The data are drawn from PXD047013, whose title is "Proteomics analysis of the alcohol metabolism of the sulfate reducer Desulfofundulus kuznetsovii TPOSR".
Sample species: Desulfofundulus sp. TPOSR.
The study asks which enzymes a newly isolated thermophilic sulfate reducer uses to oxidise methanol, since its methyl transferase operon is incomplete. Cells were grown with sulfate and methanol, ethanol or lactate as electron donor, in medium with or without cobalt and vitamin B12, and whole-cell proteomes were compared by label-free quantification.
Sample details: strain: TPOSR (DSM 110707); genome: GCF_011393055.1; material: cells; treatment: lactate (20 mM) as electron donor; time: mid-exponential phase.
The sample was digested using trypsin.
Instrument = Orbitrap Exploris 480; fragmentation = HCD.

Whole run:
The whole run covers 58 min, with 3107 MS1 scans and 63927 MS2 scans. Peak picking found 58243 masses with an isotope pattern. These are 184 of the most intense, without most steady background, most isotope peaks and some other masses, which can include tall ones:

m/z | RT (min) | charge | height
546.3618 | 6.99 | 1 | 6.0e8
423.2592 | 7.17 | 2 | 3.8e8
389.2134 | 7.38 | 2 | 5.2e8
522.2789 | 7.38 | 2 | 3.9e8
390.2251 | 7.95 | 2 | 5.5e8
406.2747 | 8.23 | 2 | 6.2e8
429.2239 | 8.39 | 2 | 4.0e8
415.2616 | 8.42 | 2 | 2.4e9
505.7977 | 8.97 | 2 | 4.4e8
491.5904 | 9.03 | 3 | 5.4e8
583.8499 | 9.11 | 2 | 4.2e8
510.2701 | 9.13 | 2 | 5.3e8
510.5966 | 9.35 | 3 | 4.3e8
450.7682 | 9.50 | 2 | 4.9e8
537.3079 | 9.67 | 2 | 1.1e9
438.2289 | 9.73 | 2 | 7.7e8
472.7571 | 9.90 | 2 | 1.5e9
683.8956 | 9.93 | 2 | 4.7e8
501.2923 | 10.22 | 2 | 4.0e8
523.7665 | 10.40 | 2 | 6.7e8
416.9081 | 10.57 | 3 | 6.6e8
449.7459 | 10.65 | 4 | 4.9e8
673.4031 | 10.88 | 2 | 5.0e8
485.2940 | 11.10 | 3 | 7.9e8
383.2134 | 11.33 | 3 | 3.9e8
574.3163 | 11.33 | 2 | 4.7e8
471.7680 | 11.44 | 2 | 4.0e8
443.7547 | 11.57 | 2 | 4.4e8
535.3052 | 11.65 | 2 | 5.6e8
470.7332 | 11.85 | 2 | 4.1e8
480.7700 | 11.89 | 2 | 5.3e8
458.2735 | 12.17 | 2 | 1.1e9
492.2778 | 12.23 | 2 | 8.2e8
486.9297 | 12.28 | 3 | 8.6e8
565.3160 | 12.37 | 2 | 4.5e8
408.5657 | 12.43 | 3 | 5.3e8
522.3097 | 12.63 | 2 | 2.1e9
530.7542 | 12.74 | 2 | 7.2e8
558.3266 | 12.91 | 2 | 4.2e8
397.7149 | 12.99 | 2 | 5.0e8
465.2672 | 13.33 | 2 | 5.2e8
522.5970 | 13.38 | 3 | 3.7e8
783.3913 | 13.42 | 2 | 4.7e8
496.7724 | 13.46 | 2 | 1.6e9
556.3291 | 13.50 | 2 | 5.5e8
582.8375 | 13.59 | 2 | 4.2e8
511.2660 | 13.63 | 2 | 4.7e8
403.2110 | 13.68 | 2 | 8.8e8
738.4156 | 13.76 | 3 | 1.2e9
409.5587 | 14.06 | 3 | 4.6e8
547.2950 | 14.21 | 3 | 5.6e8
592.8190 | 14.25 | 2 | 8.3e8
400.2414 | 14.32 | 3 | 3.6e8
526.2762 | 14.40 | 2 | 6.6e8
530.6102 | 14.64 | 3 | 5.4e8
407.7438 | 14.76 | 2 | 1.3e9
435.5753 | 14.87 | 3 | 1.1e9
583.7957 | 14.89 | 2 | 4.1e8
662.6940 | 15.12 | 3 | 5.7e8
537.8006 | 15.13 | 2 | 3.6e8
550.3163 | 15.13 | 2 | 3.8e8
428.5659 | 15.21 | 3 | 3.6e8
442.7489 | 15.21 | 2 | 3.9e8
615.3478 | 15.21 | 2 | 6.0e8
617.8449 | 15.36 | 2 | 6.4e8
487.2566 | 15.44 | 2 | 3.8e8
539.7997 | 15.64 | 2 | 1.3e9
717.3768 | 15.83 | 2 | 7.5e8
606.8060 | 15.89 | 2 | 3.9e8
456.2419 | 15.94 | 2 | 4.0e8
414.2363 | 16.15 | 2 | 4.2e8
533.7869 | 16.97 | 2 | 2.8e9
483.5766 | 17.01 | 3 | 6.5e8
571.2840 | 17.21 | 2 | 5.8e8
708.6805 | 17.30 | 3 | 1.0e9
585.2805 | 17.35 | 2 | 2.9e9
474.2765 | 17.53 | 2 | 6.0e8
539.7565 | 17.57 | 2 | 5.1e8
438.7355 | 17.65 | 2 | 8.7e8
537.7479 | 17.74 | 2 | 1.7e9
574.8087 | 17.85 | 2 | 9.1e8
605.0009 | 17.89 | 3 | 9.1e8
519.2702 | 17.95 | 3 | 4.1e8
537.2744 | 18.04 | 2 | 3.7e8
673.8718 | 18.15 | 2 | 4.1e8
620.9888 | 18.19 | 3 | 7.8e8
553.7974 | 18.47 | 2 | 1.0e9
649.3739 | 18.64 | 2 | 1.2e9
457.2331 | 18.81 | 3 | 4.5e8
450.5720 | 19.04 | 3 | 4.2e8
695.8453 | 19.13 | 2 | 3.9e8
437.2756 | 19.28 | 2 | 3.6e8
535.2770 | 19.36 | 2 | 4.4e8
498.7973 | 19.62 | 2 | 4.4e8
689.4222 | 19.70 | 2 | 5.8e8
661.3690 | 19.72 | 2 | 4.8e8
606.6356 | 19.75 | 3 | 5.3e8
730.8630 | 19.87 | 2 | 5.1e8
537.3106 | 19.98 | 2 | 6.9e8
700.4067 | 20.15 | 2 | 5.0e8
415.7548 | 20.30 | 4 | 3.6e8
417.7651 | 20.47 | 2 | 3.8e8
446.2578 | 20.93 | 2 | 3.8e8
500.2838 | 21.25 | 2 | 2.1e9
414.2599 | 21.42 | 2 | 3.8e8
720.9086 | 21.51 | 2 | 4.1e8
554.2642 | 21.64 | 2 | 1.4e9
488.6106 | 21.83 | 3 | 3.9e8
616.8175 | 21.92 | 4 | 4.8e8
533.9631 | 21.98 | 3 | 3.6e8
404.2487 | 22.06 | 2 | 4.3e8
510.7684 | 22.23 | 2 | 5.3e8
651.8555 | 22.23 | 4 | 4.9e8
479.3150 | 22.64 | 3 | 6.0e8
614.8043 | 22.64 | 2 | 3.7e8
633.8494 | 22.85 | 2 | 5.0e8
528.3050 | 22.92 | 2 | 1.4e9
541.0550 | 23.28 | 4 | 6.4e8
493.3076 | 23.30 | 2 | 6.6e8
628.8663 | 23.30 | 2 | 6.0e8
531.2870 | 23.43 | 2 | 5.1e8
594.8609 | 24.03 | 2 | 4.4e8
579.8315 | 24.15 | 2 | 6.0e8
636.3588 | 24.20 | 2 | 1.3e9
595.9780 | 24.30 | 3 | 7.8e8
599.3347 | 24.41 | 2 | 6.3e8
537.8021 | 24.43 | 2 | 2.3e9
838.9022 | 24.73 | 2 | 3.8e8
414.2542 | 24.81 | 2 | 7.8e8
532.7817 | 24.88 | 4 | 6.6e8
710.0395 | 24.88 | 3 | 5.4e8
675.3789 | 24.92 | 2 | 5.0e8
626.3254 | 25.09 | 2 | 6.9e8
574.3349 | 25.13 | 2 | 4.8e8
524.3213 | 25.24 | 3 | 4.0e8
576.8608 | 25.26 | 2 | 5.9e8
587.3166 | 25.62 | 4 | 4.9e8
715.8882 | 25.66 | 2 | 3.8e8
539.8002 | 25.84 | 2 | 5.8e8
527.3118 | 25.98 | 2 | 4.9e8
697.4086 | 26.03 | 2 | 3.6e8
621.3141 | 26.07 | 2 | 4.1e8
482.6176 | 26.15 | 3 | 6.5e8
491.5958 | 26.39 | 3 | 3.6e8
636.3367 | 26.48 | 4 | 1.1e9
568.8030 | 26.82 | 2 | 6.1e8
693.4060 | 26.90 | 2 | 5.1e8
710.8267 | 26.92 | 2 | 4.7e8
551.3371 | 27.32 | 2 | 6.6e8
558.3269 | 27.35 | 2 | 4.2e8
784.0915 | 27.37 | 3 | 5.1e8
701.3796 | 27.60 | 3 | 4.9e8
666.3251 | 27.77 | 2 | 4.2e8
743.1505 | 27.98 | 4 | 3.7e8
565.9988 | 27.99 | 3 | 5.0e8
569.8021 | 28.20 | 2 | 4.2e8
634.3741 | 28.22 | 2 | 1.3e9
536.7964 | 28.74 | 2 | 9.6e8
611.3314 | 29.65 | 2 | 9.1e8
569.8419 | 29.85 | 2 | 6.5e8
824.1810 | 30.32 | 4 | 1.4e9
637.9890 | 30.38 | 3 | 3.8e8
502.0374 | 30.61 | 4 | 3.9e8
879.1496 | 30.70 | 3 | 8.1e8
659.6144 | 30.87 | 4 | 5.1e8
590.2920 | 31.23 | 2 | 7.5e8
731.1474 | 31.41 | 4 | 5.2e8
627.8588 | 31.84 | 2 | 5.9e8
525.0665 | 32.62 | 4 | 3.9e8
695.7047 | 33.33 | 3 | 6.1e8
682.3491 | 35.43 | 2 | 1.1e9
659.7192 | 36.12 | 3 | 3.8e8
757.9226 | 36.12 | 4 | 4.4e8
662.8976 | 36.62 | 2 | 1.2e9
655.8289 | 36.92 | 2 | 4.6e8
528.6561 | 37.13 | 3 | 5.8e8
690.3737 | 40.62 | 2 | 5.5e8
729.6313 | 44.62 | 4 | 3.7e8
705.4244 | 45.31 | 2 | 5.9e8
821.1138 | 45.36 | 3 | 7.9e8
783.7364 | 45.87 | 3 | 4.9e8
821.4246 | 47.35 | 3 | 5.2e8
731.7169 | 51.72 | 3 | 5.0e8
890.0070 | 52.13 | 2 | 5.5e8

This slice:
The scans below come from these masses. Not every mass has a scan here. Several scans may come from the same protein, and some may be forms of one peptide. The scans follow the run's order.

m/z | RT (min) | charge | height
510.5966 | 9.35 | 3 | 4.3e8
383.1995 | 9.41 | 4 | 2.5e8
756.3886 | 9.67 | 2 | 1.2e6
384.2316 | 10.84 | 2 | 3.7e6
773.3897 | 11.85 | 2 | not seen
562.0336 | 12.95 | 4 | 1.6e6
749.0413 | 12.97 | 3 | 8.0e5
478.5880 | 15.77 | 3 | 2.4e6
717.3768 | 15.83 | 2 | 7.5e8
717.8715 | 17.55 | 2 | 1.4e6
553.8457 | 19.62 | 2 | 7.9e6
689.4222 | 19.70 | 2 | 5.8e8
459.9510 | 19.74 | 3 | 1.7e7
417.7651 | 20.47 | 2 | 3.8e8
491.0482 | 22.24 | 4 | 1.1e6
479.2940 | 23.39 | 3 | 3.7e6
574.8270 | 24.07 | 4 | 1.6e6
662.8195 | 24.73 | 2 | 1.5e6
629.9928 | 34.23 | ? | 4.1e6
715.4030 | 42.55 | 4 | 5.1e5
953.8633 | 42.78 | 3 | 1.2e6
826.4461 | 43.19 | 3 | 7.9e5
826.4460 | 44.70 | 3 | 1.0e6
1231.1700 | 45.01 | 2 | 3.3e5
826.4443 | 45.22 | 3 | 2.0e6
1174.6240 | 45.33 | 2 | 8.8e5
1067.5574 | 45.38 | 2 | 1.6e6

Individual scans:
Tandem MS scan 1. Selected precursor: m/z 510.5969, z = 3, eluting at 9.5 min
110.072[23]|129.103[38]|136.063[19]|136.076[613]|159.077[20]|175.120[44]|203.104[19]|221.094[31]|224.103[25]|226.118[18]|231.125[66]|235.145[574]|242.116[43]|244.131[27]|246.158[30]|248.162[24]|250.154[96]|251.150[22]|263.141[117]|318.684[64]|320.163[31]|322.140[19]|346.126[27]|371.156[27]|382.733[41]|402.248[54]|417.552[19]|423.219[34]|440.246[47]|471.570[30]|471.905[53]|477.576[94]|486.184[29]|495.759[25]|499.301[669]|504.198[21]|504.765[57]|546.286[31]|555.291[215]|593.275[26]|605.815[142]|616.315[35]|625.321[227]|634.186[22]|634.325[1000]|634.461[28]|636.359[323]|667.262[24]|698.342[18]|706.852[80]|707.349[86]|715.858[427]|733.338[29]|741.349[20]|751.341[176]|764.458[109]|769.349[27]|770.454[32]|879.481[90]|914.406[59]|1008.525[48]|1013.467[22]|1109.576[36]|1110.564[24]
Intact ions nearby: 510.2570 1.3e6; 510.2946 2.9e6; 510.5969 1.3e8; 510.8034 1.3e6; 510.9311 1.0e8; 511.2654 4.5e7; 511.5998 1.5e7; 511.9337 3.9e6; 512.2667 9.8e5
Ions assigned: 110.072 imm. H; 136.076 imm. Y; 159.077 GT internal; 175.120 y1; 203.104 TT internal; 221.094 YG internal; 235.145 a2; 244.131 DK internal; 246.158 y2; 250.154 y5 2+; 263.141 b2; 318.684 y6 2+; 320.163 b3; 322.140 YGT internal; 346.126 TED internal; 382.733 y7 2+; 402.248 y4; 423.219 y12 3+; 440.246 y8 2+; 477.576 y13 3+; 495.759 y9-H2O 2+; 499.301 y5; 504.765 y9 2+; 546.286 y10-H2O 2+; 555.291 y10 2+; 593.275 b11 2+; 605.815 y11 2+; 625.321 y12-H2O 2+; 634.325 y12 2+; 636.359 y6; 706.852 y13-H2O 2+; 707.349 y13-NH3 2+; 715.858 y13 2+; 764.458 y7; 879.481 y8; 1008.525 y9; 1013.467 b9-H2O; 1109.576 y10
Candidates:
1. VYGTTEDKHPGVAR, 0.99

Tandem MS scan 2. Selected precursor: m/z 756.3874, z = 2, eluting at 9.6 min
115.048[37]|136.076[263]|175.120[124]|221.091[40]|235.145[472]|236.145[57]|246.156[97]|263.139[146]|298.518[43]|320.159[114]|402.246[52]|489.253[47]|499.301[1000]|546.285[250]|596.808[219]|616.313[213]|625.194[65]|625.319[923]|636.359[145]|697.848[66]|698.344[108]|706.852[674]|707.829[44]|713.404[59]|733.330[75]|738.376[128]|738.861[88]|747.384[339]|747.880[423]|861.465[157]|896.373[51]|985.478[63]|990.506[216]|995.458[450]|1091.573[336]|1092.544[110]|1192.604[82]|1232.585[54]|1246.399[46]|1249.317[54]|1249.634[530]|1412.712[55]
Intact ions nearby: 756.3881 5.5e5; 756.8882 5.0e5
Compared with scan 1, the neutral mass is about 18.01 Da lighter. Shared peaks include scan 1's b2, b3, y1, y2, y4, y5 and y6. Moved by the same mass, divided by the ion's charge: that scan's y8 to 861.465, y9 to 990.506, y10 to 1091.573, y10 2+ to 546.285, y11 2+ to 596.808.
Ions assigned: 136.076 imm. Y; 175.120 y1; 221.091 YG internal; 235.145 a2; 246.156 y2; 263.139 b2; 320.159 b3; 402.246 y4; 499.301 y5; 546.285 y10 2+; 596.808 y11 2+; 616.313 y12-H2O 2+; 625.319 y12 2+; 636.359 y6; 697.848 y13-H2O 2+; 698.344 y13-NH3 2+; 706.852 y13 2+; 747.384 parent-H2O 2+; 747.880 parent-NH3 2+; 861.465 y8; 990.506 y9; 995.458 b9-H2O; 1091.573 y10; 1192.604 y11; 1232.585 y12-NH3; 1249.634 y12; 1412.712 y13
Candidates:
1. VYGTTED[Dehydrated]KHPGVAR, 0.85
2. another sequence or form, 0.15

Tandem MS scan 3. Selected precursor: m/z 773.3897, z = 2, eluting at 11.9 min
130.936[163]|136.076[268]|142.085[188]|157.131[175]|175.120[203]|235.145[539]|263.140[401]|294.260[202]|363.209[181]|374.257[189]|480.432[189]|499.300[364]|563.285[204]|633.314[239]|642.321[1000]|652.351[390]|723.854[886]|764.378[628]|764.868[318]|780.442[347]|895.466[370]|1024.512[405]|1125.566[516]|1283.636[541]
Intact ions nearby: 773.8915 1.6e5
Compared with scan 1, this peptide measures about 16.00 Da heavier. Recurring here: scan 1's b2, y1 and y5. Shifted by that mass: that scan's y6 to 652.351, y7 to 780.442, y8 to 895.466, y9 to 1024.512, y10 to 1125.566.
Ions assigned: 136.076 imm. Y; 175.120 y1; 235.145 a2; 263.140 b2; 499.300 y5; 563.285 y10 2+; 633.314 y12-H2O 2+; 642.321 y12 2+; 652.351 y6; 723.854 y13 2+; 764.378 parent-H2O 2+; 764.868 parent-NH3 2+; 780.442 y7; 895.466 y8; 1024.512 y9; 1125.566 y10; 1283.636 y12
Candidates:
1. VYGTTEDKH[Oxidation]PGVAR, 0.70
2. another sequence or form, 0.30

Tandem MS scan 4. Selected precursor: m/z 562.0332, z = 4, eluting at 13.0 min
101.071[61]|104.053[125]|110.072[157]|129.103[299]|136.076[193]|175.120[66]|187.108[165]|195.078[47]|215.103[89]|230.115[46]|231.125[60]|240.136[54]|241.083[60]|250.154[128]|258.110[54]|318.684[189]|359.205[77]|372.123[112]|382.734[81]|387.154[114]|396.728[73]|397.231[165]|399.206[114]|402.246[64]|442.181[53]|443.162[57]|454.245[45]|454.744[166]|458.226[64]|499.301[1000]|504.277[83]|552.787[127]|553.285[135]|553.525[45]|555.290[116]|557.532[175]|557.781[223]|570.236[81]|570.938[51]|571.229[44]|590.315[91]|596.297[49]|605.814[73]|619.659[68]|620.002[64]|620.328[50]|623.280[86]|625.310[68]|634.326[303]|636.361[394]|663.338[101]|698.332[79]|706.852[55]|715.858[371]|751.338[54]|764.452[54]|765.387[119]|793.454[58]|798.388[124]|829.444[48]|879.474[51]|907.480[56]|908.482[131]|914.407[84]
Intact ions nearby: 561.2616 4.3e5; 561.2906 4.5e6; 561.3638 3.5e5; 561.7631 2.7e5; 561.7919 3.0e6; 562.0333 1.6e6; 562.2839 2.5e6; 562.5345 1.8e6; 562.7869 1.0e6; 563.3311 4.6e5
Relative to scan 1, the neutral mass is about 715.33 Da heavier. Shared peaks include scan 1's y6 2+, y7, y7 2+, y8, y10 2+, y11 2+, y12 2+ and y13 2+.
Ions assigned: 101.071 a1; 104.053 imm. M; 110.072 imm. H; 136.076 imm. Y; 175.120 y1; 230.115 a2; 241.083 b2-NH3; 250.154 y5 2+; 258.110 b2; 318.684 y6 2+; 372.123 b3-NH3; 382.734 y7 2+; 399.206 b7-H2O 2+; 402.246 y4; 442.181 b4-H2O; 443.162 b4-NH3; 499.301 y5; 555.290 y10 2+; 557.532 parent-H2O 4+; 557.781 parent-NH3 4+; 570.236 b5-H2O; 605.814 y11 2+; 619.659 y17 3+; 634.326 y12 2+; 636.361 y6; 663.338 y18 3+; 698.332 b6-H2O; 706.852 y13-H2O 2+; 715.858 y13 2+; 764.452 y7; 765.387 y14 2+; 798.388 b7-NH3; 829.444 y15 2+; 879.474 y8
Candidates:
1. QEMAQKVYGTTEDKHPGVAR, 0.99

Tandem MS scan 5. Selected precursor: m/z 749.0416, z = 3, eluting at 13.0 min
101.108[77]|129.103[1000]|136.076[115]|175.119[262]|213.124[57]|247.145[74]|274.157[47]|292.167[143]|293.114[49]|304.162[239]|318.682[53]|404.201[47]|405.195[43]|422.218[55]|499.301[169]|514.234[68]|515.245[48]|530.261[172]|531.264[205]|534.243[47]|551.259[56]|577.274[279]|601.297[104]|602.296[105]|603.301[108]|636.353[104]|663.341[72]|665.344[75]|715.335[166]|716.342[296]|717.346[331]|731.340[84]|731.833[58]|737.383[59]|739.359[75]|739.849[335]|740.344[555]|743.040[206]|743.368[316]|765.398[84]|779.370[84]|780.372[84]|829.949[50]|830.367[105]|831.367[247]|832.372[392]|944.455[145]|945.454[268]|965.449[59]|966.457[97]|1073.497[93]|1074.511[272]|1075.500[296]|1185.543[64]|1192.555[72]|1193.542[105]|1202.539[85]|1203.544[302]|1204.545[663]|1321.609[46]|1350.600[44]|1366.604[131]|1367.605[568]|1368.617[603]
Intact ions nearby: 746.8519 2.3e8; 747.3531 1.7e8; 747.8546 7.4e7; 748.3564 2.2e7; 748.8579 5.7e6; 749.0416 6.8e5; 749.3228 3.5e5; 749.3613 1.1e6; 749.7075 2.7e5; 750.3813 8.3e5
The same neutral mass as scan 4, at another charge and at about the same time. The peaks in common include that scan's y1, y5, y6, y6 2+, y14 2+ and y18 3+.
Ions assigned: 101.108 imm. K; 136.076 imm. Y; 175.119 y1; 318.682 y6 2+; 499.301 y5; 636.353 y6; 663.341 y18 3+; 716.342 b6; 743.040 parent-H2O 3+; 743.368 parent-NH3 3+; 765.398 y14 2+
Candidates:
1. QEMAQKVYGTTEDKHPGVAR, 0.90

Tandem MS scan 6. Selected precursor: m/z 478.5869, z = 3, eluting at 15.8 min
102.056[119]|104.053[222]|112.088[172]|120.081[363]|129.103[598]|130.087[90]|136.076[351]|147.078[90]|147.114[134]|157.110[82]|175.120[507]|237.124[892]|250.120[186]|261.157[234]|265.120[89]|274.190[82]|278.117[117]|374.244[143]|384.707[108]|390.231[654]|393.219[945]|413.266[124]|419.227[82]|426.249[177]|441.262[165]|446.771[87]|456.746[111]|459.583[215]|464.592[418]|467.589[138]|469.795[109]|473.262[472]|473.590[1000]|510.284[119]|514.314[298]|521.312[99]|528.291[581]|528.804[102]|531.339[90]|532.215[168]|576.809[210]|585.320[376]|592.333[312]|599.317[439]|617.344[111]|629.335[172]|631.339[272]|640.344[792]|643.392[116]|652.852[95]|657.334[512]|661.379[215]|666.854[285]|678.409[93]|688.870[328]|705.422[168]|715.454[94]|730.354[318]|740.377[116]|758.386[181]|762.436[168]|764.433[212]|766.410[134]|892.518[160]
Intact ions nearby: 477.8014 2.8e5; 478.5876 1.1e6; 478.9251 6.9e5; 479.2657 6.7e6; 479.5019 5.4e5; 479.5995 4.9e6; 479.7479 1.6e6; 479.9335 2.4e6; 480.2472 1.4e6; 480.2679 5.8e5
Ions assigned: 120.081 imm. F; 129.103 y1-H2O; 130.087 y1-NH3; 136.076 imm. Y; 147.114 y1; 237.124 a2; 261.157 y3; 265.120 b2; 374.244 y4; 446.771 y8 2+; 521.312 y5; 528.291 y9 2+; 576.809 y10-NH3 2+; 585.320 y10 2+; 666.854 y11 2+; 764.433 y7; 892.518 y8
Candidates:
1. TYNYKDKFIGGK, 0.99
Probable second peptide in the scan: RGGGLSETFTVRR [z=3] - 175.120 y1; 441.262 b5; 531.339 y4; 657.334 b7; 678.409 y5; 758.386 b8

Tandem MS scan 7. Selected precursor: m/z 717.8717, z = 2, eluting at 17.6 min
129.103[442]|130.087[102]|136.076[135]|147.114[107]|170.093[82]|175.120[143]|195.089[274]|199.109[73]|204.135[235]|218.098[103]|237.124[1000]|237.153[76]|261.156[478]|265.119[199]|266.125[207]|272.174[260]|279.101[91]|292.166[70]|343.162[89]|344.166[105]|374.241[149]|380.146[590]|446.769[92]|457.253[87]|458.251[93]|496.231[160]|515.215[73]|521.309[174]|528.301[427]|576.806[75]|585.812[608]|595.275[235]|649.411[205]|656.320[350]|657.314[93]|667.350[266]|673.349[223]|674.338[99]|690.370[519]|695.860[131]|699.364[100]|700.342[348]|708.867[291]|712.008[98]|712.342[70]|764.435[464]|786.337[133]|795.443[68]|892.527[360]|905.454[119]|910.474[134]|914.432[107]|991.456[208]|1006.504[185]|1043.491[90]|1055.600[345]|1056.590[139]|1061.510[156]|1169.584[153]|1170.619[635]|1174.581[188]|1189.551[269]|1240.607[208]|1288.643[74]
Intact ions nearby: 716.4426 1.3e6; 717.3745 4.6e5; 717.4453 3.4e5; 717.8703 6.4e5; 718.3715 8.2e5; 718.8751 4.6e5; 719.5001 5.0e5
Relative to scan 6, this peptide measures about 0.99 Da heavier. Recurring here: that scan's y1, y3, y4, y5, y7, y8, y8 2+ and y9 2+. Shifted by that mass, divided by the ion's charge: that scan's y10 2+ to 585.812, y11 2+ to 667.350.
Ions assigned: 129.103 y1-H2O; 130.087 y1-NH3; 136.076 imm. Y; 147.114 y1; 204.135 y2; 237.124 a2; 261.156 y3; 265.119 b2; 279.101 YN[Deamidated] internal; 292.166 YK internal; 374.241 y4; 380.146 b3; 446.769 y8 2+; 521.309 y5; 528.301 y9 2+; 576.806 y10-H2O 2+; 585.812 y10 2+; 649.411 y6; 667.350 y11 2+; 708.867 parent-H2O 2+; 764.435 y7; 786.337 b6; 892.527 y8; 914.432 b7; 1043.491 b8-H2O; 1055.600 y9; 1061.510 b8; 1170.619 y10; 1174.581 b9; 1288.643 b11
Candidates:
1. TYN[Deamidated]YKDKFIGGK, 0.99

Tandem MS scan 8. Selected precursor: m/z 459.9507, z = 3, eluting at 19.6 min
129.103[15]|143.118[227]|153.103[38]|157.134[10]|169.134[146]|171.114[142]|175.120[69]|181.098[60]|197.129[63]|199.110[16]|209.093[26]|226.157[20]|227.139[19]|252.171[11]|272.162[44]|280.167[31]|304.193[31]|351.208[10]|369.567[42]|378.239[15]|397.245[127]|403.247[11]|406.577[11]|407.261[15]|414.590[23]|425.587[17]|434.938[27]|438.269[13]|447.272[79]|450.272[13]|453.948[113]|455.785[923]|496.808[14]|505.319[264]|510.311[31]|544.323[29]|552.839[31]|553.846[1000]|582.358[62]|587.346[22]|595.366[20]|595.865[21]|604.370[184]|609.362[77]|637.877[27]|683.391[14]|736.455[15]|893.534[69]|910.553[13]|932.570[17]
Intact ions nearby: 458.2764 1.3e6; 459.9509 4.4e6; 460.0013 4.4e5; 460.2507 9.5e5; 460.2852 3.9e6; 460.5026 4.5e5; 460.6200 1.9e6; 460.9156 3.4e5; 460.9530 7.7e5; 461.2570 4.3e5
Ions assigned: 143.118 a2; 153.103 b2-H2O; 169.134 PV-CO internal; 171.114 b2; 175.120 y1; 181.098 TP-H2O internal; 197.129 PV internal; 199.110 TP internal; 272.162 b3; 351.208 b4-H2O; 369.567 y10 3+; 403.247 y11 3+; 407.261 y7 2+; 447.272 y8-NH3 2+; 450.272 b5-H2O; 453.948 parent-H2O 3+; 455.785 y8 2+; 496.808 y9-NH3 2+; 505.319 y9 2+; 510.311 b10 2+; 544.323 y5; 553.846 y10 2+; 595.366 y11-H2O 2+; 595.865 y11-H2O 2+ 13C; 604.370 y11 2+; 683.391 y6-NH3; 893.534 y8-NH3
Candidates:
1. GLTPVPIRGQIAR, 0.99

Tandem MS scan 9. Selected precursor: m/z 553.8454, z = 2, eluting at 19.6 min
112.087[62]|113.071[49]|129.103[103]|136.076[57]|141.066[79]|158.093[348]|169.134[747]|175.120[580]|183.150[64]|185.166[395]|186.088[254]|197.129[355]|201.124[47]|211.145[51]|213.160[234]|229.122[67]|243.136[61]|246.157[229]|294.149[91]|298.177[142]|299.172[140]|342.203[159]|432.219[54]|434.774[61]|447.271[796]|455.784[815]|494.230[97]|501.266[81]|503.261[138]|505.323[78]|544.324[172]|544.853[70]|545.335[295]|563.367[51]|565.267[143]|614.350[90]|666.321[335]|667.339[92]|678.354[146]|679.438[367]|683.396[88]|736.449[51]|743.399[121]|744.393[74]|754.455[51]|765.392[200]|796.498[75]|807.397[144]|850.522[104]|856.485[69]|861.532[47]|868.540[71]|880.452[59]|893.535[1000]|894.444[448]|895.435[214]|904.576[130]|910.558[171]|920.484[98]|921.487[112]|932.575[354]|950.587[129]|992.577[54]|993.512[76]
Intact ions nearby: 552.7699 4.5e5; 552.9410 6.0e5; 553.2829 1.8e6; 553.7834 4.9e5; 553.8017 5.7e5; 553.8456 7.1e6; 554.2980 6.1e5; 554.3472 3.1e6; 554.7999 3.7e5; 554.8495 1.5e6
Against scan 8, the neutral mass is about 271.15 Da lighter. The peaks in common include scan 8's y1, y5, y8 2+ and y9 2+.
Ions assigned: 112.087 imm. R-NH3; 158.093 y1-NH3; 169.134 a2; 175.120 y1; 183.150 PI-CO internal; 186.088 GQ internal; 197.129 b2; 211.145 PI internal; 246.157 y2; 299.172 GQI internal; 342.203 y6-NH3 2+; 447.271 y8-NH3 2+; 455.784 y8 2+; 505.323 y9 2+; 544.324 y5; 545.335 parent-NH3 2+; 563.367 b5; 683.396 y6-NH3; 861.532 b8; 893.535 y8-NH3; 904.576 a9; 910.558 y8; 932.575 b9
Candidates:
1. PVPIRGQIAR, 0.98

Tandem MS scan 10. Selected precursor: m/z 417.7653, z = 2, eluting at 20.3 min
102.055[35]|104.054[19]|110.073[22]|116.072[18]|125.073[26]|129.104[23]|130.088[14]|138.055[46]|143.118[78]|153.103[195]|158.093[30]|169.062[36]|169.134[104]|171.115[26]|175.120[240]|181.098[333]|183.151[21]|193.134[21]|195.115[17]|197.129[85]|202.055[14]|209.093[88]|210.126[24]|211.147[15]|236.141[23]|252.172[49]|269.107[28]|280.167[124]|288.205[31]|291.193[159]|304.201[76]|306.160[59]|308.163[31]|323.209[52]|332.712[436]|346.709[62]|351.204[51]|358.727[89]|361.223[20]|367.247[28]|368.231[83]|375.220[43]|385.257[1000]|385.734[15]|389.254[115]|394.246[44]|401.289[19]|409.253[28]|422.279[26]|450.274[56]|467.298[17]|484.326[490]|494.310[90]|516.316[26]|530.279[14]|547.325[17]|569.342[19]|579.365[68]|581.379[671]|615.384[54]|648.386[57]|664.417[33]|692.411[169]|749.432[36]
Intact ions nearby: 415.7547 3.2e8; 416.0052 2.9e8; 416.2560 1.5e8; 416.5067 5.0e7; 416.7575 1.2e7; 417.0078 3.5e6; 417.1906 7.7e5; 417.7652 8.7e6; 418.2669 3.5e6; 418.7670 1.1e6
Relative to scan 8, this peptide measures about 543.31 Da lighter. Shared peaks include scan 8's b2 and y1. Moved by the same mass, divided by the ion's charge: that scan's y11 2+ to 332.712 (y6 2+ here).
Ions assigned: 143.118 a2; 153.103 b2-H2O; 158.093 y1-NH3; 169.134 LT[Dehydrated]-CO internal; 171.115 b2; 175.120 y1; 181.098 T[Dehydrated]P internal; 183.151 PI-CO internal; 197.129 LT[Dehydrated] internal; 211.147 PI internal; 236.141 b3-H2O; 280.167 T[Dehydrated]PV internal; 288.205 y2; 291.193 y5 2+; 323.209 a4; 332.712 y6 2+; 351.204 b4; 367.247 y3-H2O; 368.231 y3-NH3; 385.257 y3; 389.254 y7 2+; 409.253 parent-NH3 2+; 422.279 a5; 450.274 b5; 467.298 y4-NH3; 484.326 y4; 547.325 b6; 581.379 y5; 664.417 y6
Candidates:
1. GLT[Dehydrated]PVPIR, 0.90

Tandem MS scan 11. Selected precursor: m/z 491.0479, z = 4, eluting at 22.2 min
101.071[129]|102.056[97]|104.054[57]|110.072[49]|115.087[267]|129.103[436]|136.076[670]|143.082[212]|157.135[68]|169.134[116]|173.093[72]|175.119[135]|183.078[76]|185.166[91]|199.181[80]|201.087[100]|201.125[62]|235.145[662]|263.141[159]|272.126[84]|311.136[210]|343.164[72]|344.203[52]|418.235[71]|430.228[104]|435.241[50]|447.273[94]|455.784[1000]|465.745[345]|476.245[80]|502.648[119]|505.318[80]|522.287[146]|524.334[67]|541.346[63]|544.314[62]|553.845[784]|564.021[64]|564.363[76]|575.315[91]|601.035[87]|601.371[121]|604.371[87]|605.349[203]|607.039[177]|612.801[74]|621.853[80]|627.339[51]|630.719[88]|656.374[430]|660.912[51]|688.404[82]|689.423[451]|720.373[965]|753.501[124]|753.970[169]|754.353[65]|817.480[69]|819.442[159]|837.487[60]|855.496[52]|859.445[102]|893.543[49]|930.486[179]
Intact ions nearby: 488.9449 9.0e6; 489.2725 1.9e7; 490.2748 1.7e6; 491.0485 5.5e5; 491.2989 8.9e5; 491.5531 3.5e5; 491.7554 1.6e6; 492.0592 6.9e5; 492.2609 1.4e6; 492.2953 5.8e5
Against scan 8, this peptide measures about 583.33 Da heavier. Recurring here: scan 8's y1, y8 2+, y9 2+, y10 2+ and y11 2+. Shifted by that mass, divided by the ion's charge: scan 8's b3 to 855.496 (b9 here), y10 3+ to 564.021 (y16 3+ here).
Ions assigned: 101.071 imm. Q; 102.056 imm. E; 115.087 a2; 143.082 b2; 175.119 y1; 272.126 b3; 343.164 b4; 447.273 y8-NH3 2+; 455.784 y8 2+; 502.648 y14 3+; 505.318 y9 2+; 553.845 y10 2+; 564.021 y16 3+; 604.371 y11 2+; 607.039 y17 3+; 630.719 y18 3+; 660.912 y12 2+; 689.423 y13 2+; 837.487 b9-H2O; 855.496 b9; 893.543 y8-NH3
Candidates:
1. AAEAIKGLTPVPIRGQIAR, 0.99

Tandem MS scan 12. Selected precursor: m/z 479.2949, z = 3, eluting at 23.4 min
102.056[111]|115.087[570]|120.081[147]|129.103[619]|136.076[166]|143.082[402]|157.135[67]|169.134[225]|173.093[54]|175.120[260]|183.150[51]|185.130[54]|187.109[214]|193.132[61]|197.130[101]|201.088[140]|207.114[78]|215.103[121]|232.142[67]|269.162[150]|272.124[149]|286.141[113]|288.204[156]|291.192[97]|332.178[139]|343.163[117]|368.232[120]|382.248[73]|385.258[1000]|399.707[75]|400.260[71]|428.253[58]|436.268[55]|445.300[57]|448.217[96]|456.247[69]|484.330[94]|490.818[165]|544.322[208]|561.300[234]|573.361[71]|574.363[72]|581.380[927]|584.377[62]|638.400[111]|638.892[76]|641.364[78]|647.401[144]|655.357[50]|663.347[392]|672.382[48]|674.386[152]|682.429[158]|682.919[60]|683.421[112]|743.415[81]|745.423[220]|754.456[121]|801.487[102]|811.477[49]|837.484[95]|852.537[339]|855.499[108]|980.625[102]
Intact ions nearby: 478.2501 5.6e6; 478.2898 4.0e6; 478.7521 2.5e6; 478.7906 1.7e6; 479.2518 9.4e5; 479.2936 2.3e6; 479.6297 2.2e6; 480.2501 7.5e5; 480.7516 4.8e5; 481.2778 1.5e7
Against scan 11, this peptide measures about 525.30 Da lighter. Recurring here: scan 11's b2, b3, b4, b9 and y1. Moved by the same mass, divided by the ion's charge: scan 11's y8 2+ to 193.132 (y3 2+ here), y10 2+ to 291.192 (y5 2+ here).
Ions assigned: 102.056 imm. E; 115.087 a2; 143.082 b2; 157.135 AI-CO internal; 169.134 PV-CO internal; 173.093 AE-CO internal; 175.120 y1; 185.130 AI internal; 193.132 y3 2+; 197.130 PV internal; 201.088 AE internal; 272.124 b3; 288.204 y2; 291.192 y5 2+; 343.163 b4; 368.232 y3-NH3; 385.258 y3; 400.260 KGLT internal; 428.253 b9 2+; 456.247 b5; 484.330 y4; 490.818 y9 2+; 574.363 y11-NH3 2+; 581.380 y5; 638.400 y12-H2O 2+; 638.892 y12-NH3 2+; 641.364 b7; 647.401 y12 2+; 682.429 y6; 682.919 y13 2+; 754.456 b8; 837.484 b9-H2O; 852.537 y8; 855.499 b9; 980.625 y9
Candidates:
1. AAEAIKGLTPVPIR, 0.99

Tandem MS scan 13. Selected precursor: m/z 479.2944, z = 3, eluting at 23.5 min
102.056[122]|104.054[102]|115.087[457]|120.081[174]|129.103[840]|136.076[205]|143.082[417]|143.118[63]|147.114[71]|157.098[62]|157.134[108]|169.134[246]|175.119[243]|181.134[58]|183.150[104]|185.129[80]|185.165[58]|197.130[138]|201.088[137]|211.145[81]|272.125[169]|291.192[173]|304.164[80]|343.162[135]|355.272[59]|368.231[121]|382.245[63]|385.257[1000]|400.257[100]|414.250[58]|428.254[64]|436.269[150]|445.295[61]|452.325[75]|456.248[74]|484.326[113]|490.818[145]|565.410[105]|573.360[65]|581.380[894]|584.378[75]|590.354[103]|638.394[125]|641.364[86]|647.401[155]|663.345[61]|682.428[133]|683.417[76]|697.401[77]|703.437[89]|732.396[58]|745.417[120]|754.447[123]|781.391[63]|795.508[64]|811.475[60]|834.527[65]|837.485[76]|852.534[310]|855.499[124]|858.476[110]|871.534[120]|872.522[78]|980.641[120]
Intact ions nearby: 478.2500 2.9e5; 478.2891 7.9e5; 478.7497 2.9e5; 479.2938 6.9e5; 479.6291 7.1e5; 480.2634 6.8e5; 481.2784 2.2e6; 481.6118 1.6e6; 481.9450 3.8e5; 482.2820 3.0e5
Same precursor as scan 12 and at about the same time. Recurring here: that scan's y3, y4, y5, y5 2+, y6, y8, y9 2+ and y12 2+.
Ions assigned: 102.056 imm. E; 115.087 a2; 143.082 b2; 157.134 AI-CO internal; 169.134 PV-CO internal; 175.119 y1; 183.150 PI-CO internal; 185.129 AI internal; 197.130 PV internal; 201.088 AE internal; 211.145 PI internal; 272.125 b3; 291.192 y5 2+; 343.162 b4; 368.231 y3-NH3; 385.257 y3; 400.257 KGLT internal; 428.254 b9 2+; 456.248 b5; 484.326 y4; 490.818 y9 2+; 581.380 y5; 638.394 y12-H2O 2+; 641.364 b7; 647.401 y12 2+; 682.428 y6; 754.447 b8; 795.508 y7; 834.527 y8-H2O; 837.485 b9-H2O; 852.534 y8; 855.499 b9
Candidates:
1. AAEAIKGLTPVPIR, 0.99
Probable second peptide in the scan: KILPIPAIEVSKK [z=3] - 147.114 y1; 355.272 b3; 452.325 b4; 565.410 b5; 590.354 y5; 703.437 y6

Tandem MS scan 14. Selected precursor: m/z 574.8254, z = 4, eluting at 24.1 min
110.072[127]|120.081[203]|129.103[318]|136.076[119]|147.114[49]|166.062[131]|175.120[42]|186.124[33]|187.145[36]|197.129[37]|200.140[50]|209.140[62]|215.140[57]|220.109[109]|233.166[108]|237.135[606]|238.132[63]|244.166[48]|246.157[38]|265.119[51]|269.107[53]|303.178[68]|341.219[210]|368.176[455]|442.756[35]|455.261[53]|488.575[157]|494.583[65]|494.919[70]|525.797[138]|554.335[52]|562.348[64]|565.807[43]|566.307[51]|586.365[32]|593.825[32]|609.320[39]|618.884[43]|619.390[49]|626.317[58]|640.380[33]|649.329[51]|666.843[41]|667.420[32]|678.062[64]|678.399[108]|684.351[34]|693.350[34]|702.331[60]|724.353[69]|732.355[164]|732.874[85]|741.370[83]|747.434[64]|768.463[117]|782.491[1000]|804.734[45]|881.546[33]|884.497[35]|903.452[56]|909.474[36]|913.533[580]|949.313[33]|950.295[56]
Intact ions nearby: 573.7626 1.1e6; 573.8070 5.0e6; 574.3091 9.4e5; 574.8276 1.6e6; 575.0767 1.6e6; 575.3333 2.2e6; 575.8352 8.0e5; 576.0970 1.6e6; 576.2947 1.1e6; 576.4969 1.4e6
Ions assigned: 120.081 imm. F; 129.103 y1-H2O; 136.076 imm. Y; 147.114 y1; 244.166 y2; 265.119 b2; 341.219 y3; 455.261 y4; 554.335 y5; 562.348 y11 2+; 618.884 y12 2+; 619.390 y12 2+ 13C; 667.420 y6; 678.062 y18 3+; 678.399 y18 3+ 13C; 768.463 y7; 881.546 y8
Candidates:
1. TYNYKDKFIGGKITLVNPPK, 0.99
Probable second peptide in the scan: VHMPVLNAIR [z=2] - 175.120 y1; 237.135 b2; 368.176 b3; 586.365 y5; 782.491 y7; 913.533 y8

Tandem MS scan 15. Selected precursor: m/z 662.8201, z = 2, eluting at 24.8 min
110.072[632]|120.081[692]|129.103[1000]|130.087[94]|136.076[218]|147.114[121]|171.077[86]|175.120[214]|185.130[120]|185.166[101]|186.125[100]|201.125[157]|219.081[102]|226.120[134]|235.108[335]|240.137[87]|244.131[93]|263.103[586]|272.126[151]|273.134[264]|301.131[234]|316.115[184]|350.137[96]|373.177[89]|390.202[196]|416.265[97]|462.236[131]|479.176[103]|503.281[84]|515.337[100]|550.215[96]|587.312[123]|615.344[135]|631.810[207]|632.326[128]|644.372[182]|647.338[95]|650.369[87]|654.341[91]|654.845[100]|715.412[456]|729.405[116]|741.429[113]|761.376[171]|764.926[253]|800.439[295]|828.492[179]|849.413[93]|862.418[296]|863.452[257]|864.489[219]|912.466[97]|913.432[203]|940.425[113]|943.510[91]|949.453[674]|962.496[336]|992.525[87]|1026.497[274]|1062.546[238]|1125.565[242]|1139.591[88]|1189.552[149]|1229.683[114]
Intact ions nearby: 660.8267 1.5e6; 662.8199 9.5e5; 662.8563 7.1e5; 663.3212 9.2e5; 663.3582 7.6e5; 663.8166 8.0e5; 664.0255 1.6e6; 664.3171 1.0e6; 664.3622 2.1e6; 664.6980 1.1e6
Ions assigned: 120.081 imm. F; 129.103 y1-H2O; 130.087 y1-NH3; 147.114 y1; 235.108 a2; 263.103 b2; 373.177 y3-NH3; 390.202 y3; 503.281 y4; 632.326 y5; 761.376 y6; 862.418 y7; 949.453 y8; 1062.546 y9
Candidates:
1. FDISTEEINEK, 0.99

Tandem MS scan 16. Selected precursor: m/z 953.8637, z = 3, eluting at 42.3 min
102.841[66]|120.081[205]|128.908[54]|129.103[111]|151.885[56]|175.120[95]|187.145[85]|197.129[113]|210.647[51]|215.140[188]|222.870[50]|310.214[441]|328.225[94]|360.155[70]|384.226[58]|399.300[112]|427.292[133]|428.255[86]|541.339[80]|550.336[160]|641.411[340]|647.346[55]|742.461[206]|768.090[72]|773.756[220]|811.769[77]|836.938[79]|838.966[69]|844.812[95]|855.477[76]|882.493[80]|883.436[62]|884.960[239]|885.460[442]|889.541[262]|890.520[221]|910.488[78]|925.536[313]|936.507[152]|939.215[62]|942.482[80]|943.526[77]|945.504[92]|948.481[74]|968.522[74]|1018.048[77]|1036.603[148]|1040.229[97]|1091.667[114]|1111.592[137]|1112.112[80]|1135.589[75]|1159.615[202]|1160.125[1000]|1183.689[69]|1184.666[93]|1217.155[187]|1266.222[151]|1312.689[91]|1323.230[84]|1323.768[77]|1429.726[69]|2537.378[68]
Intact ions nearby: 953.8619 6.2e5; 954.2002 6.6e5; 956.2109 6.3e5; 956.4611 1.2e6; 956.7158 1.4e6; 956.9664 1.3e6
Ions assigned: 120.081 imm. F; 175.120 y1; 187.145 a2; 197.129 b2-H2O; 215.140 b2; 310.214 b3-H2O; 328.225 b3; 360.155 PFD internal; 399.300 a4; 427.292 b4; 428.255 TLVN internal; 541.339 b5; 641.411 y5; 742.461 y6; 838.966 b15 2+; 884.960 y14 2+; 885.460 y14 2+ 13C; 889.541 y7; 942.482 y15 2+; 1036.603 y8; 1091.667 b10; 1111.592 y18 2+; 1160.125 y19 2+; 1183.689 y9; 1217.155 y20 2+; 1312.689 y10; 1323.230 y22 2+
Candidates:
1. ITLVNPPKIN[Deamidated]PPFDEFFFTPKQLR, 0.85
2. another sequence or form, 0.15

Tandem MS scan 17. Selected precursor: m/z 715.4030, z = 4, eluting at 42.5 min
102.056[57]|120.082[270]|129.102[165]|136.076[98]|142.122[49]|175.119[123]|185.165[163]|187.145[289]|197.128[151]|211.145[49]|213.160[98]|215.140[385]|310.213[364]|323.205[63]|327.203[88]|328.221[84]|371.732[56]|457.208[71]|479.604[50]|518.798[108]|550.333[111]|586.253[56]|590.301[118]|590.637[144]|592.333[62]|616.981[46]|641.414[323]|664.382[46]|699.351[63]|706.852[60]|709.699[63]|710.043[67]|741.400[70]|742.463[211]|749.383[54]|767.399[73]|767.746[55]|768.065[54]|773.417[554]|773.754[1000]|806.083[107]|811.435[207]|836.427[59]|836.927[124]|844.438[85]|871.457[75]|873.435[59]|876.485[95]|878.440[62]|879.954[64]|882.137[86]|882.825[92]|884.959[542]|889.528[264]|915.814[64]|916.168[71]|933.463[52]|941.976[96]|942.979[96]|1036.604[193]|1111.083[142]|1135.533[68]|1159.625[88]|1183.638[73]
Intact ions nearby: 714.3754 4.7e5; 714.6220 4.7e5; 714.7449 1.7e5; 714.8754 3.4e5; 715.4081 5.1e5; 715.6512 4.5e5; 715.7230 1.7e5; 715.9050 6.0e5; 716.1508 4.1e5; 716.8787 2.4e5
Compared with scan 16, this peptide measures about 0.99 Da lighter. Recurring here: that scan's b2, b3, y1, y5, y6, y7, y8 and y14 2+. Shifted by that mass, divided by the ion's charge: that scan's y15 2+ to 941.976, y18 2+ to 1111.083, y19 2+ to 1159.625.
Ions assigned: 102.056 imm. E; 120.082 imm. F; 175.119 y1; 185.165 LV-CO internal; 187.145 a2; 197.128 b2-H2O; 213.160 LV internal; 215.140 b2; 310.213 b3-H2O; 323.205 PPK internal; 327.203 LVN internal; 328.221 b3; 371.732 y6 2+; 457.208 PPFD internal; 518.798 y8 2+; 550.333 PPKIN internal; 586.253 PPFDE internal; 590.301 y14 3+; 590.637 y14 3+ 13C; 592.333 y9 2+; 641.414 y5; 742.463 y6; 773.417 y19 3+; 773.754 y19 3+ 13C; 811.435 y20 3+; 836.427 y13 2+; 844.438 y21 3+; 882.137 y22 3+; 884.959 y14 2+; 889.528 y7; 915.814 y23 3+; 933.463 y15-NH3 2+; 941.976 y15 2+; 1036.604 y8; 1111.083 y18 2+; 1159.625 y19 2+
Candidates:
1. ITLVNPPKINPPFDEFFFTPKQLR, 0.90

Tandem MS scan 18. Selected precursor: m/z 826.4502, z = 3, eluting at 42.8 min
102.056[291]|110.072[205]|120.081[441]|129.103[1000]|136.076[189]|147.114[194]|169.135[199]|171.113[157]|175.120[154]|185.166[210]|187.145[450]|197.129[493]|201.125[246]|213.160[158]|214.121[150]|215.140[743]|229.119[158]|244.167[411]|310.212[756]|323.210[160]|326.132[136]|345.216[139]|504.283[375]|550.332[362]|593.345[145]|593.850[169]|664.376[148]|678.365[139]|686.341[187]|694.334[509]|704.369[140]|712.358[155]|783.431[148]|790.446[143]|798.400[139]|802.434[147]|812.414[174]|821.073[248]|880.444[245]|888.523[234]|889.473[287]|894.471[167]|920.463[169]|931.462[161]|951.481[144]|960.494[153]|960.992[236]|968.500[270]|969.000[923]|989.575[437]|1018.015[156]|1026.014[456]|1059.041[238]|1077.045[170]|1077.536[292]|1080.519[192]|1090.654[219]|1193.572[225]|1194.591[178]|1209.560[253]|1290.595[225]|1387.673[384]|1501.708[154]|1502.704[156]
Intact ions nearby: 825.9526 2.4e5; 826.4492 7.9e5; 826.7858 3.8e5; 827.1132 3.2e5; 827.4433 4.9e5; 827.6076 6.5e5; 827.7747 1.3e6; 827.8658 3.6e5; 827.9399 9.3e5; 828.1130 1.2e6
Ions assigned: no ion series assigned
Candidates: unassigned

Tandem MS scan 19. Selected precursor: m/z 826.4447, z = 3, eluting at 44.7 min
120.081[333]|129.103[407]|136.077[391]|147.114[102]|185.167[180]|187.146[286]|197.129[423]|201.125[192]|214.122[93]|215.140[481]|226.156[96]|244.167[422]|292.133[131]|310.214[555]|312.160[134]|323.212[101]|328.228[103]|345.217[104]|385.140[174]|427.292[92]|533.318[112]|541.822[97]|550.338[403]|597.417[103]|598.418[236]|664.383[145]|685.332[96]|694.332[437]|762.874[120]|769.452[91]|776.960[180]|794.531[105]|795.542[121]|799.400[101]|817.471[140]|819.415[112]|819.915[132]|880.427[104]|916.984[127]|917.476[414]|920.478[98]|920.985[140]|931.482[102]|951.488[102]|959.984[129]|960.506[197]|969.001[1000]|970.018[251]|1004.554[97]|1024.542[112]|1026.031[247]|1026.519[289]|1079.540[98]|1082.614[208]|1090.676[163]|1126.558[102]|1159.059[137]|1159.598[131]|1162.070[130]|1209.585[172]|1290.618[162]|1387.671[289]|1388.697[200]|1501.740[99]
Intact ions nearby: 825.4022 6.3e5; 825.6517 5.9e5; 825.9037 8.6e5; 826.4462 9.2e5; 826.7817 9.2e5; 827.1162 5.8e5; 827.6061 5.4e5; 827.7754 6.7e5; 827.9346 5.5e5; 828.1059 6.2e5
Compared with scan 17, the neutral mass is about 381.27 Da lighter. Shared peaks include that scan's b2 and b3. Moved by the same mass, divided by the ion's charge: scan 17's y14 2+ to 694.332 (y11 2+ here), y19 2+ to 969.001 (y16 2+ here).
Ions assigned: 120.081 imm. F; 129.103 y1-H2O; 147.114 y1; 187.146 a2; 197.129 b2-H2O; 214.122 VN internal; 215.140 b2; 226.156 y2-H2O; 244.167 y2; 310.214 b3-H2O; 323.212 PPK internal; 328.228 b3; 345.217 y3; 427.292 b4; 550.338 PPKIN internal; 685.332 y11-H2O 2+; 694.332 y11 2+; 799.400 y13-NH3 2+; 920.478 y15 2+; 920.985 y15 2+ 13C; 959.984 y16-H2O 2+; 960.506 y16-NH3 2+; 969.001 y16 2+; 1026.031 y17 2+; 1090.676 b10; 1290.618 y10; 1387.671 y11; 1501.740 y12
Candidates:
1. ITLVNPPKINPP[Oxidation]FDEFFFTPK, 0.50
2. another sequence or form, 0.50

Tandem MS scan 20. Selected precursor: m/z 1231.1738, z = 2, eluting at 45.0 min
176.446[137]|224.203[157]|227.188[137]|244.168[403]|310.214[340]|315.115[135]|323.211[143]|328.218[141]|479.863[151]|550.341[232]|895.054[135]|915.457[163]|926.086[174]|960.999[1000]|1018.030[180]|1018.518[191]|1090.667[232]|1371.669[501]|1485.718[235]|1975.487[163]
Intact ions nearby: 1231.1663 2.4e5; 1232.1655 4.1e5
Against scan 17, this peptide measures about 397.25 Da lighter. Recurring here: that scan's b3. Moved by the same mass, divided by the ion's charge: that scan's y5 to 244.168 (y2 here), y19 2+ to 960.999 (y16 2+ here).
Ions assigned: 244.168 y2; 310.214 b3-H2O; 323.211 PPK internal; 328.218 b3; 550.341 PPKIN internal; 915.457 y7; 960.999 y16 2+; 1018.030 y17 2+; 1090.667 b10; 1371.669 y11; 1485.718 y12
Candidates:
1. ITLVNPPKINPPFDEFFFTPK, 0.90

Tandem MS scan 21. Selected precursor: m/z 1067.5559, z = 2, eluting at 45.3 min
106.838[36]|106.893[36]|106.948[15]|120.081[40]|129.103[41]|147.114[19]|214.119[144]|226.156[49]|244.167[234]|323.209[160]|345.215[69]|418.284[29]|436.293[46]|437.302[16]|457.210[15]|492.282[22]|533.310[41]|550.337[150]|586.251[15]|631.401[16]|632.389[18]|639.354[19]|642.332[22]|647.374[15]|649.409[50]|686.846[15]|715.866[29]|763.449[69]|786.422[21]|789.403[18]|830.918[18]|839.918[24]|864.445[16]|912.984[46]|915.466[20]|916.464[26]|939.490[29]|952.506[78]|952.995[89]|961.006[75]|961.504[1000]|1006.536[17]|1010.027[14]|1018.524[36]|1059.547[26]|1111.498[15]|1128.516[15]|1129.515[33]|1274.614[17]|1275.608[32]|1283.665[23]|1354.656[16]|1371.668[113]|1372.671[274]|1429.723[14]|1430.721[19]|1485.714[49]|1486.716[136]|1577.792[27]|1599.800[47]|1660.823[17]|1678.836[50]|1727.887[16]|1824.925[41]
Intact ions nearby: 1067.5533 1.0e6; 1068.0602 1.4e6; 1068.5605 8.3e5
Against scan 20, this peptide measures about 327.24 Da lighter. The peaks in common include that scan's y2, y7, y11, y12 and y16 2+. Moved by the same mass: that scan's b10 to 763.449 (b7 here).
Ions assigned: 120.081 imm. F; 129.103 y1-H2O; 147.114 y1; 214.119 b2; 226.156 y2-H2O; 244.167 y2; 323.209 PPK internal; 345.215 y3; 436.293 PPKI internal; 457.210 PPFD internal; 492.282 y4; 550.337 PPKIN internal; 586.251 PPFDE internal; 631.401 b6-H2O; 639.354 y5; 649.409 b6; 763.449 b7; 786.422 y6; 915.466 y7; 961.006 y16 2+; 1274.614 y10; 1371.668 y11; 1485.714 y12
Candidates:
1. VNPPKINPPFDEFFFTPK, 0.99

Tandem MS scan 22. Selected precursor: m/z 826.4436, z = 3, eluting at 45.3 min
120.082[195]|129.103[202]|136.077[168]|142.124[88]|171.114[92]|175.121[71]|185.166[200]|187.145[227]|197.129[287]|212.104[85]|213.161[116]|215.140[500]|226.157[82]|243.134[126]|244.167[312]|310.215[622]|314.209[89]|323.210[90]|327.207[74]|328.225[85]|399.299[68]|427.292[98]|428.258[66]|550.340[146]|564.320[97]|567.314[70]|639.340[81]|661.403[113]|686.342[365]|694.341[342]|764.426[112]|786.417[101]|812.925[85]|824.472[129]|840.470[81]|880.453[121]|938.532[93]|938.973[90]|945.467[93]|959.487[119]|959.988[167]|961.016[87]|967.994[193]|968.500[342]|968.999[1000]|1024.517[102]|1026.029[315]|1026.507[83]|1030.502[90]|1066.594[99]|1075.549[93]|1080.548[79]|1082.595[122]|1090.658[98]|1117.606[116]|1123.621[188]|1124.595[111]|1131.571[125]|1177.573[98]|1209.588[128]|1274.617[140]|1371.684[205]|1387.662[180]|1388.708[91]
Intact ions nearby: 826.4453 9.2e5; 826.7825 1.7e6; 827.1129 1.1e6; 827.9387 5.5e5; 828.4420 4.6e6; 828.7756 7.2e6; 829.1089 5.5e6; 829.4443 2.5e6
Compared with scan 20, this peptide measures about 15.98 Da heavier. The peaks in common include that scan's b3, b10 and y2. Shifted by that mass, divided by the ion's charge: that scan's y11 to 1387.662, y16 2+ to 968.999, y17 2+ to 1026.029.
Ions assigned: 120.082 imm. F; 129.103 y1-H2O; 185.166 LV-CO internal; 187.145 a2; 197.129 b2-H2O; 212.104 NP internal; 213.161 LV internal; 215.140 b2; 226.157 y2-H2O; 244.167 y2; 310.215 b3-H2O; 314.209 TLV internal; 323.210 PPK internal; 327.207 y3-H2O; 328.225 b3; 399.299 a4; 427.292 b4; 550.340 PPKIN internal; 639.340 y5; 694.341 y11 2+; 786.417 y6; 959.988 y16-H2O 2+; 968.999 y16 2+; 1026.029 y17 2+; 1030.502 y8; 1075.549 y18 2+; 1090.658 b10; 1177.573 y9; 1274.617 y10; 1387.662 y11
Candidates:
1. ITLVNPPKINP[Oxidation]PFDEFFFTPK, 0.65
2. another sequence or form, 0.35

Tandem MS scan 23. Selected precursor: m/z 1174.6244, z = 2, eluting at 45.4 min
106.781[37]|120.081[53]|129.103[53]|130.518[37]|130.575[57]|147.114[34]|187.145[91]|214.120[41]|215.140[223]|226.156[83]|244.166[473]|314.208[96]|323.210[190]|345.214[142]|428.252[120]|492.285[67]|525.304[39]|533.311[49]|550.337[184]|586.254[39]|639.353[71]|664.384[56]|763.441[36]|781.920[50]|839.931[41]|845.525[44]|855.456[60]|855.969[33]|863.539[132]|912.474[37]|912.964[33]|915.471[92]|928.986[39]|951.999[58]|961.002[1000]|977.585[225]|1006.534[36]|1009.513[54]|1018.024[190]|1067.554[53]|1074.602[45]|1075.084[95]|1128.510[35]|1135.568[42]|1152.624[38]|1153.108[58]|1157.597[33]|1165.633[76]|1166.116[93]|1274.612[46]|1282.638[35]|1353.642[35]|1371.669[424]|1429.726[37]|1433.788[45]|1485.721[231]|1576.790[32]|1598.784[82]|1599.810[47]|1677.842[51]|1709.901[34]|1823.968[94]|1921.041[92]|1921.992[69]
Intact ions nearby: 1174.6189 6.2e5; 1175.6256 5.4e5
Against scan 20, this peptide measures about 113.10 Da lighter. Shared peaks include that scan's y2, y7, y11, y12, y16 2+ and y17 2+. Shifted by that mass: scan 20's b10 to 977.585 (b9 here).
Ions assigned: 120.081 imm. F; 129.103 y1-H2O; 147.114 y1; 187.145 a2; 214.120 VN internal; 215.140 b2; 226.156 y2-H2O; 244.166 y2; 314.208 b3; 323.210 PPK internal; 345.214 y3; 428.252 b4; 492.285 y4; 525.304 b5; 550.337 PPKIN internal; 586.254 PPFDE internal; 639.353 y5; 781.920 b14 2+; 845.525 b8-H2O; 855.456 b15 2+; 863.539 b8; 912.474 y15 2+; 915.471 y7; 928.986 b16 2+; 951.999 y16-H2O 2+; 961.002 y16 2+; 977.585 b9; 1009.513 y17-NH3 2+; 1018.024 y17 2+; 1067.554 y18 2+; 1165.633 parent-H2O 2+; 1166.116 parent-NH3 2+; 1274.612 y10; 1353.642 y11-H2O; 1371.669 y11; 1433.788 b13; 1485.721 y12; 1598.784 y13; 1709.901 b15
Candidates:
1. TLVNPPKINPPFDEFFFTPK, 0.99

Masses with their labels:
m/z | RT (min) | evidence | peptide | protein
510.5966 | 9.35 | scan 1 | VYGTTEDKHPGVAR | sulfate adenylyltransferase (A0A1M6L4S9)
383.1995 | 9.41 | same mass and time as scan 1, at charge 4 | VYGTTEDKHPGVAR | sulfate adenylyltransferase (A0A1M6L4S9)
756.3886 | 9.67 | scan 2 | VYGTTED[Dehydrated]KHPGVAR | sulfate adenylyltransferase (A0A1M6L4S9)
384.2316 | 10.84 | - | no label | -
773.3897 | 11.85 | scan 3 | VYGTTEDKH[Oxidation]PGVAR (uncertain) | sulfate adenylyltransferase (A0A1M6L4S9), if the peptide is right
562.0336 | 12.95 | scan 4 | QEMAQKVYGTTEDKHPGVAR | sulfate adenylyltransferase (A0A1M6L4S9)
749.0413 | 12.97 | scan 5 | QEMAQKVYGTTEDKHPGVAR | sulfate adenylyltransferase (A0A1M6L4S9)
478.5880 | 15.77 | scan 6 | TYNYKDKFIGGK | sulfate adenylyltransferase (A0A1M6L4S9)
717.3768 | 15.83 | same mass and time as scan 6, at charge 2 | TYNYKDKFIGGK | sulfate adenylyltransferase (A0A1M6L4S9)
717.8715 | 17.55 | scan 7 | TYN[Deamidated]YKDKFIGGK | sulfate adenylyltransferase (A0A1M6L4S9)
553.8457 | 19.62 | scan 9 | PVPIRGQIAR | sulfate adenylyltransferase (A0A1M6L4S9)
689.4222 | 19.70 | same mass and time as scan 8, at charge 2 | GLTPVPIRGQIAR | sulfate adenylyltransferase (A0A1M6L4S9)
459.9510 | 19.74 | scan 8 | GLTPVPIRGQIAR | sulfate adenylyltransferase (A0A1M6L4S9)
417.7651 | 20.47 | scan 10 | GLT[Dehydrated]PVPIR | sulfate adenylyltransferase (A0A1M6L4S9)
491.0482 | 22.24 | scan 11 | AAEAIKGLTPVPIRGQIAR | sulfate adenylyltransferase (A0A1M6L4S9)
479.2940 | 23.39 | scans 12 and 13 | AAEAIKGLTPVPIR | sulfate adenylyltransferase (A0A1M6L4S9)
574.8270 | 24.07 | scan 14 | TYNYKDKFIGGKITLVNPPK | sulfate adenylyltransferase (A0A1M6L4S9)
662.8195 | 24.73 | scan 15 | FDISTEEINEK | sulfate adenylyltransferase (A0A1M6L4S9)
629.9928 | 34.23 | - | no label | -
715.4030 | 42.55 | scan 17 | ITLVNPPKINPPFDEFFFTPKQLR | sulfate adenylyltransferase (A0A1M6L4S9)
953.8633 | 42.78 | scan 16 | ITLVNPPKIN[Deamidated]PPFDEFFFTPKQLR | sulfate adenylyltransferase (A0A1M6L4S9)
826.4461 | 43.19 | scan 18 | no label | -
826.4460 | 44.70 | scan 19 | ITLVNPPKINPP[Oxidation]FDEFFFTPK (uncertain) | sulfate adenylyltransferase (A0A1M6L4S9), if the peptide is right
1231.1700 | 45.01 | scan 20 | ITLVNPPKINPPFDEFFFTPK | sulfate adenylyltransferase (A0A1M6L4S9)
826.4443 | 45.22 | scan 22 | ITLVNPPKINP[Oxidation]PFDEFFFTPK (uncertain) | sulfate adenylyltransferase (A0A1M6L4S9), if the peptide is right
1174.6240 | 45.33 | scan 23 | TLVNPPKINPPFDEFFFTPK | sulfate adenylyltransferase (A0A1M6L4S9)
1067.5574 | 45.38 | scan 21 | VNPPKINPPFDEFFFTPK | sulfate adenylyltransferase (A0A1M6L4S9)

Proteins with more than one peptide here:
- Scans 1, 2, 4, 5, 6, 7, 8, 9, 10, 11, 12, 13, 14, 15, 16, 17, 20, 21 and 23: 14 peptides of sulfate adenylyltransferase (SAMN02745219_03055, A0A1M6L4S9, Desulfofundulus thermosubterraneus). These scans cover residues 21-39, 82-92 and 123-178 of its 420 residues. Scans 3, 19 and 22 may belong here too.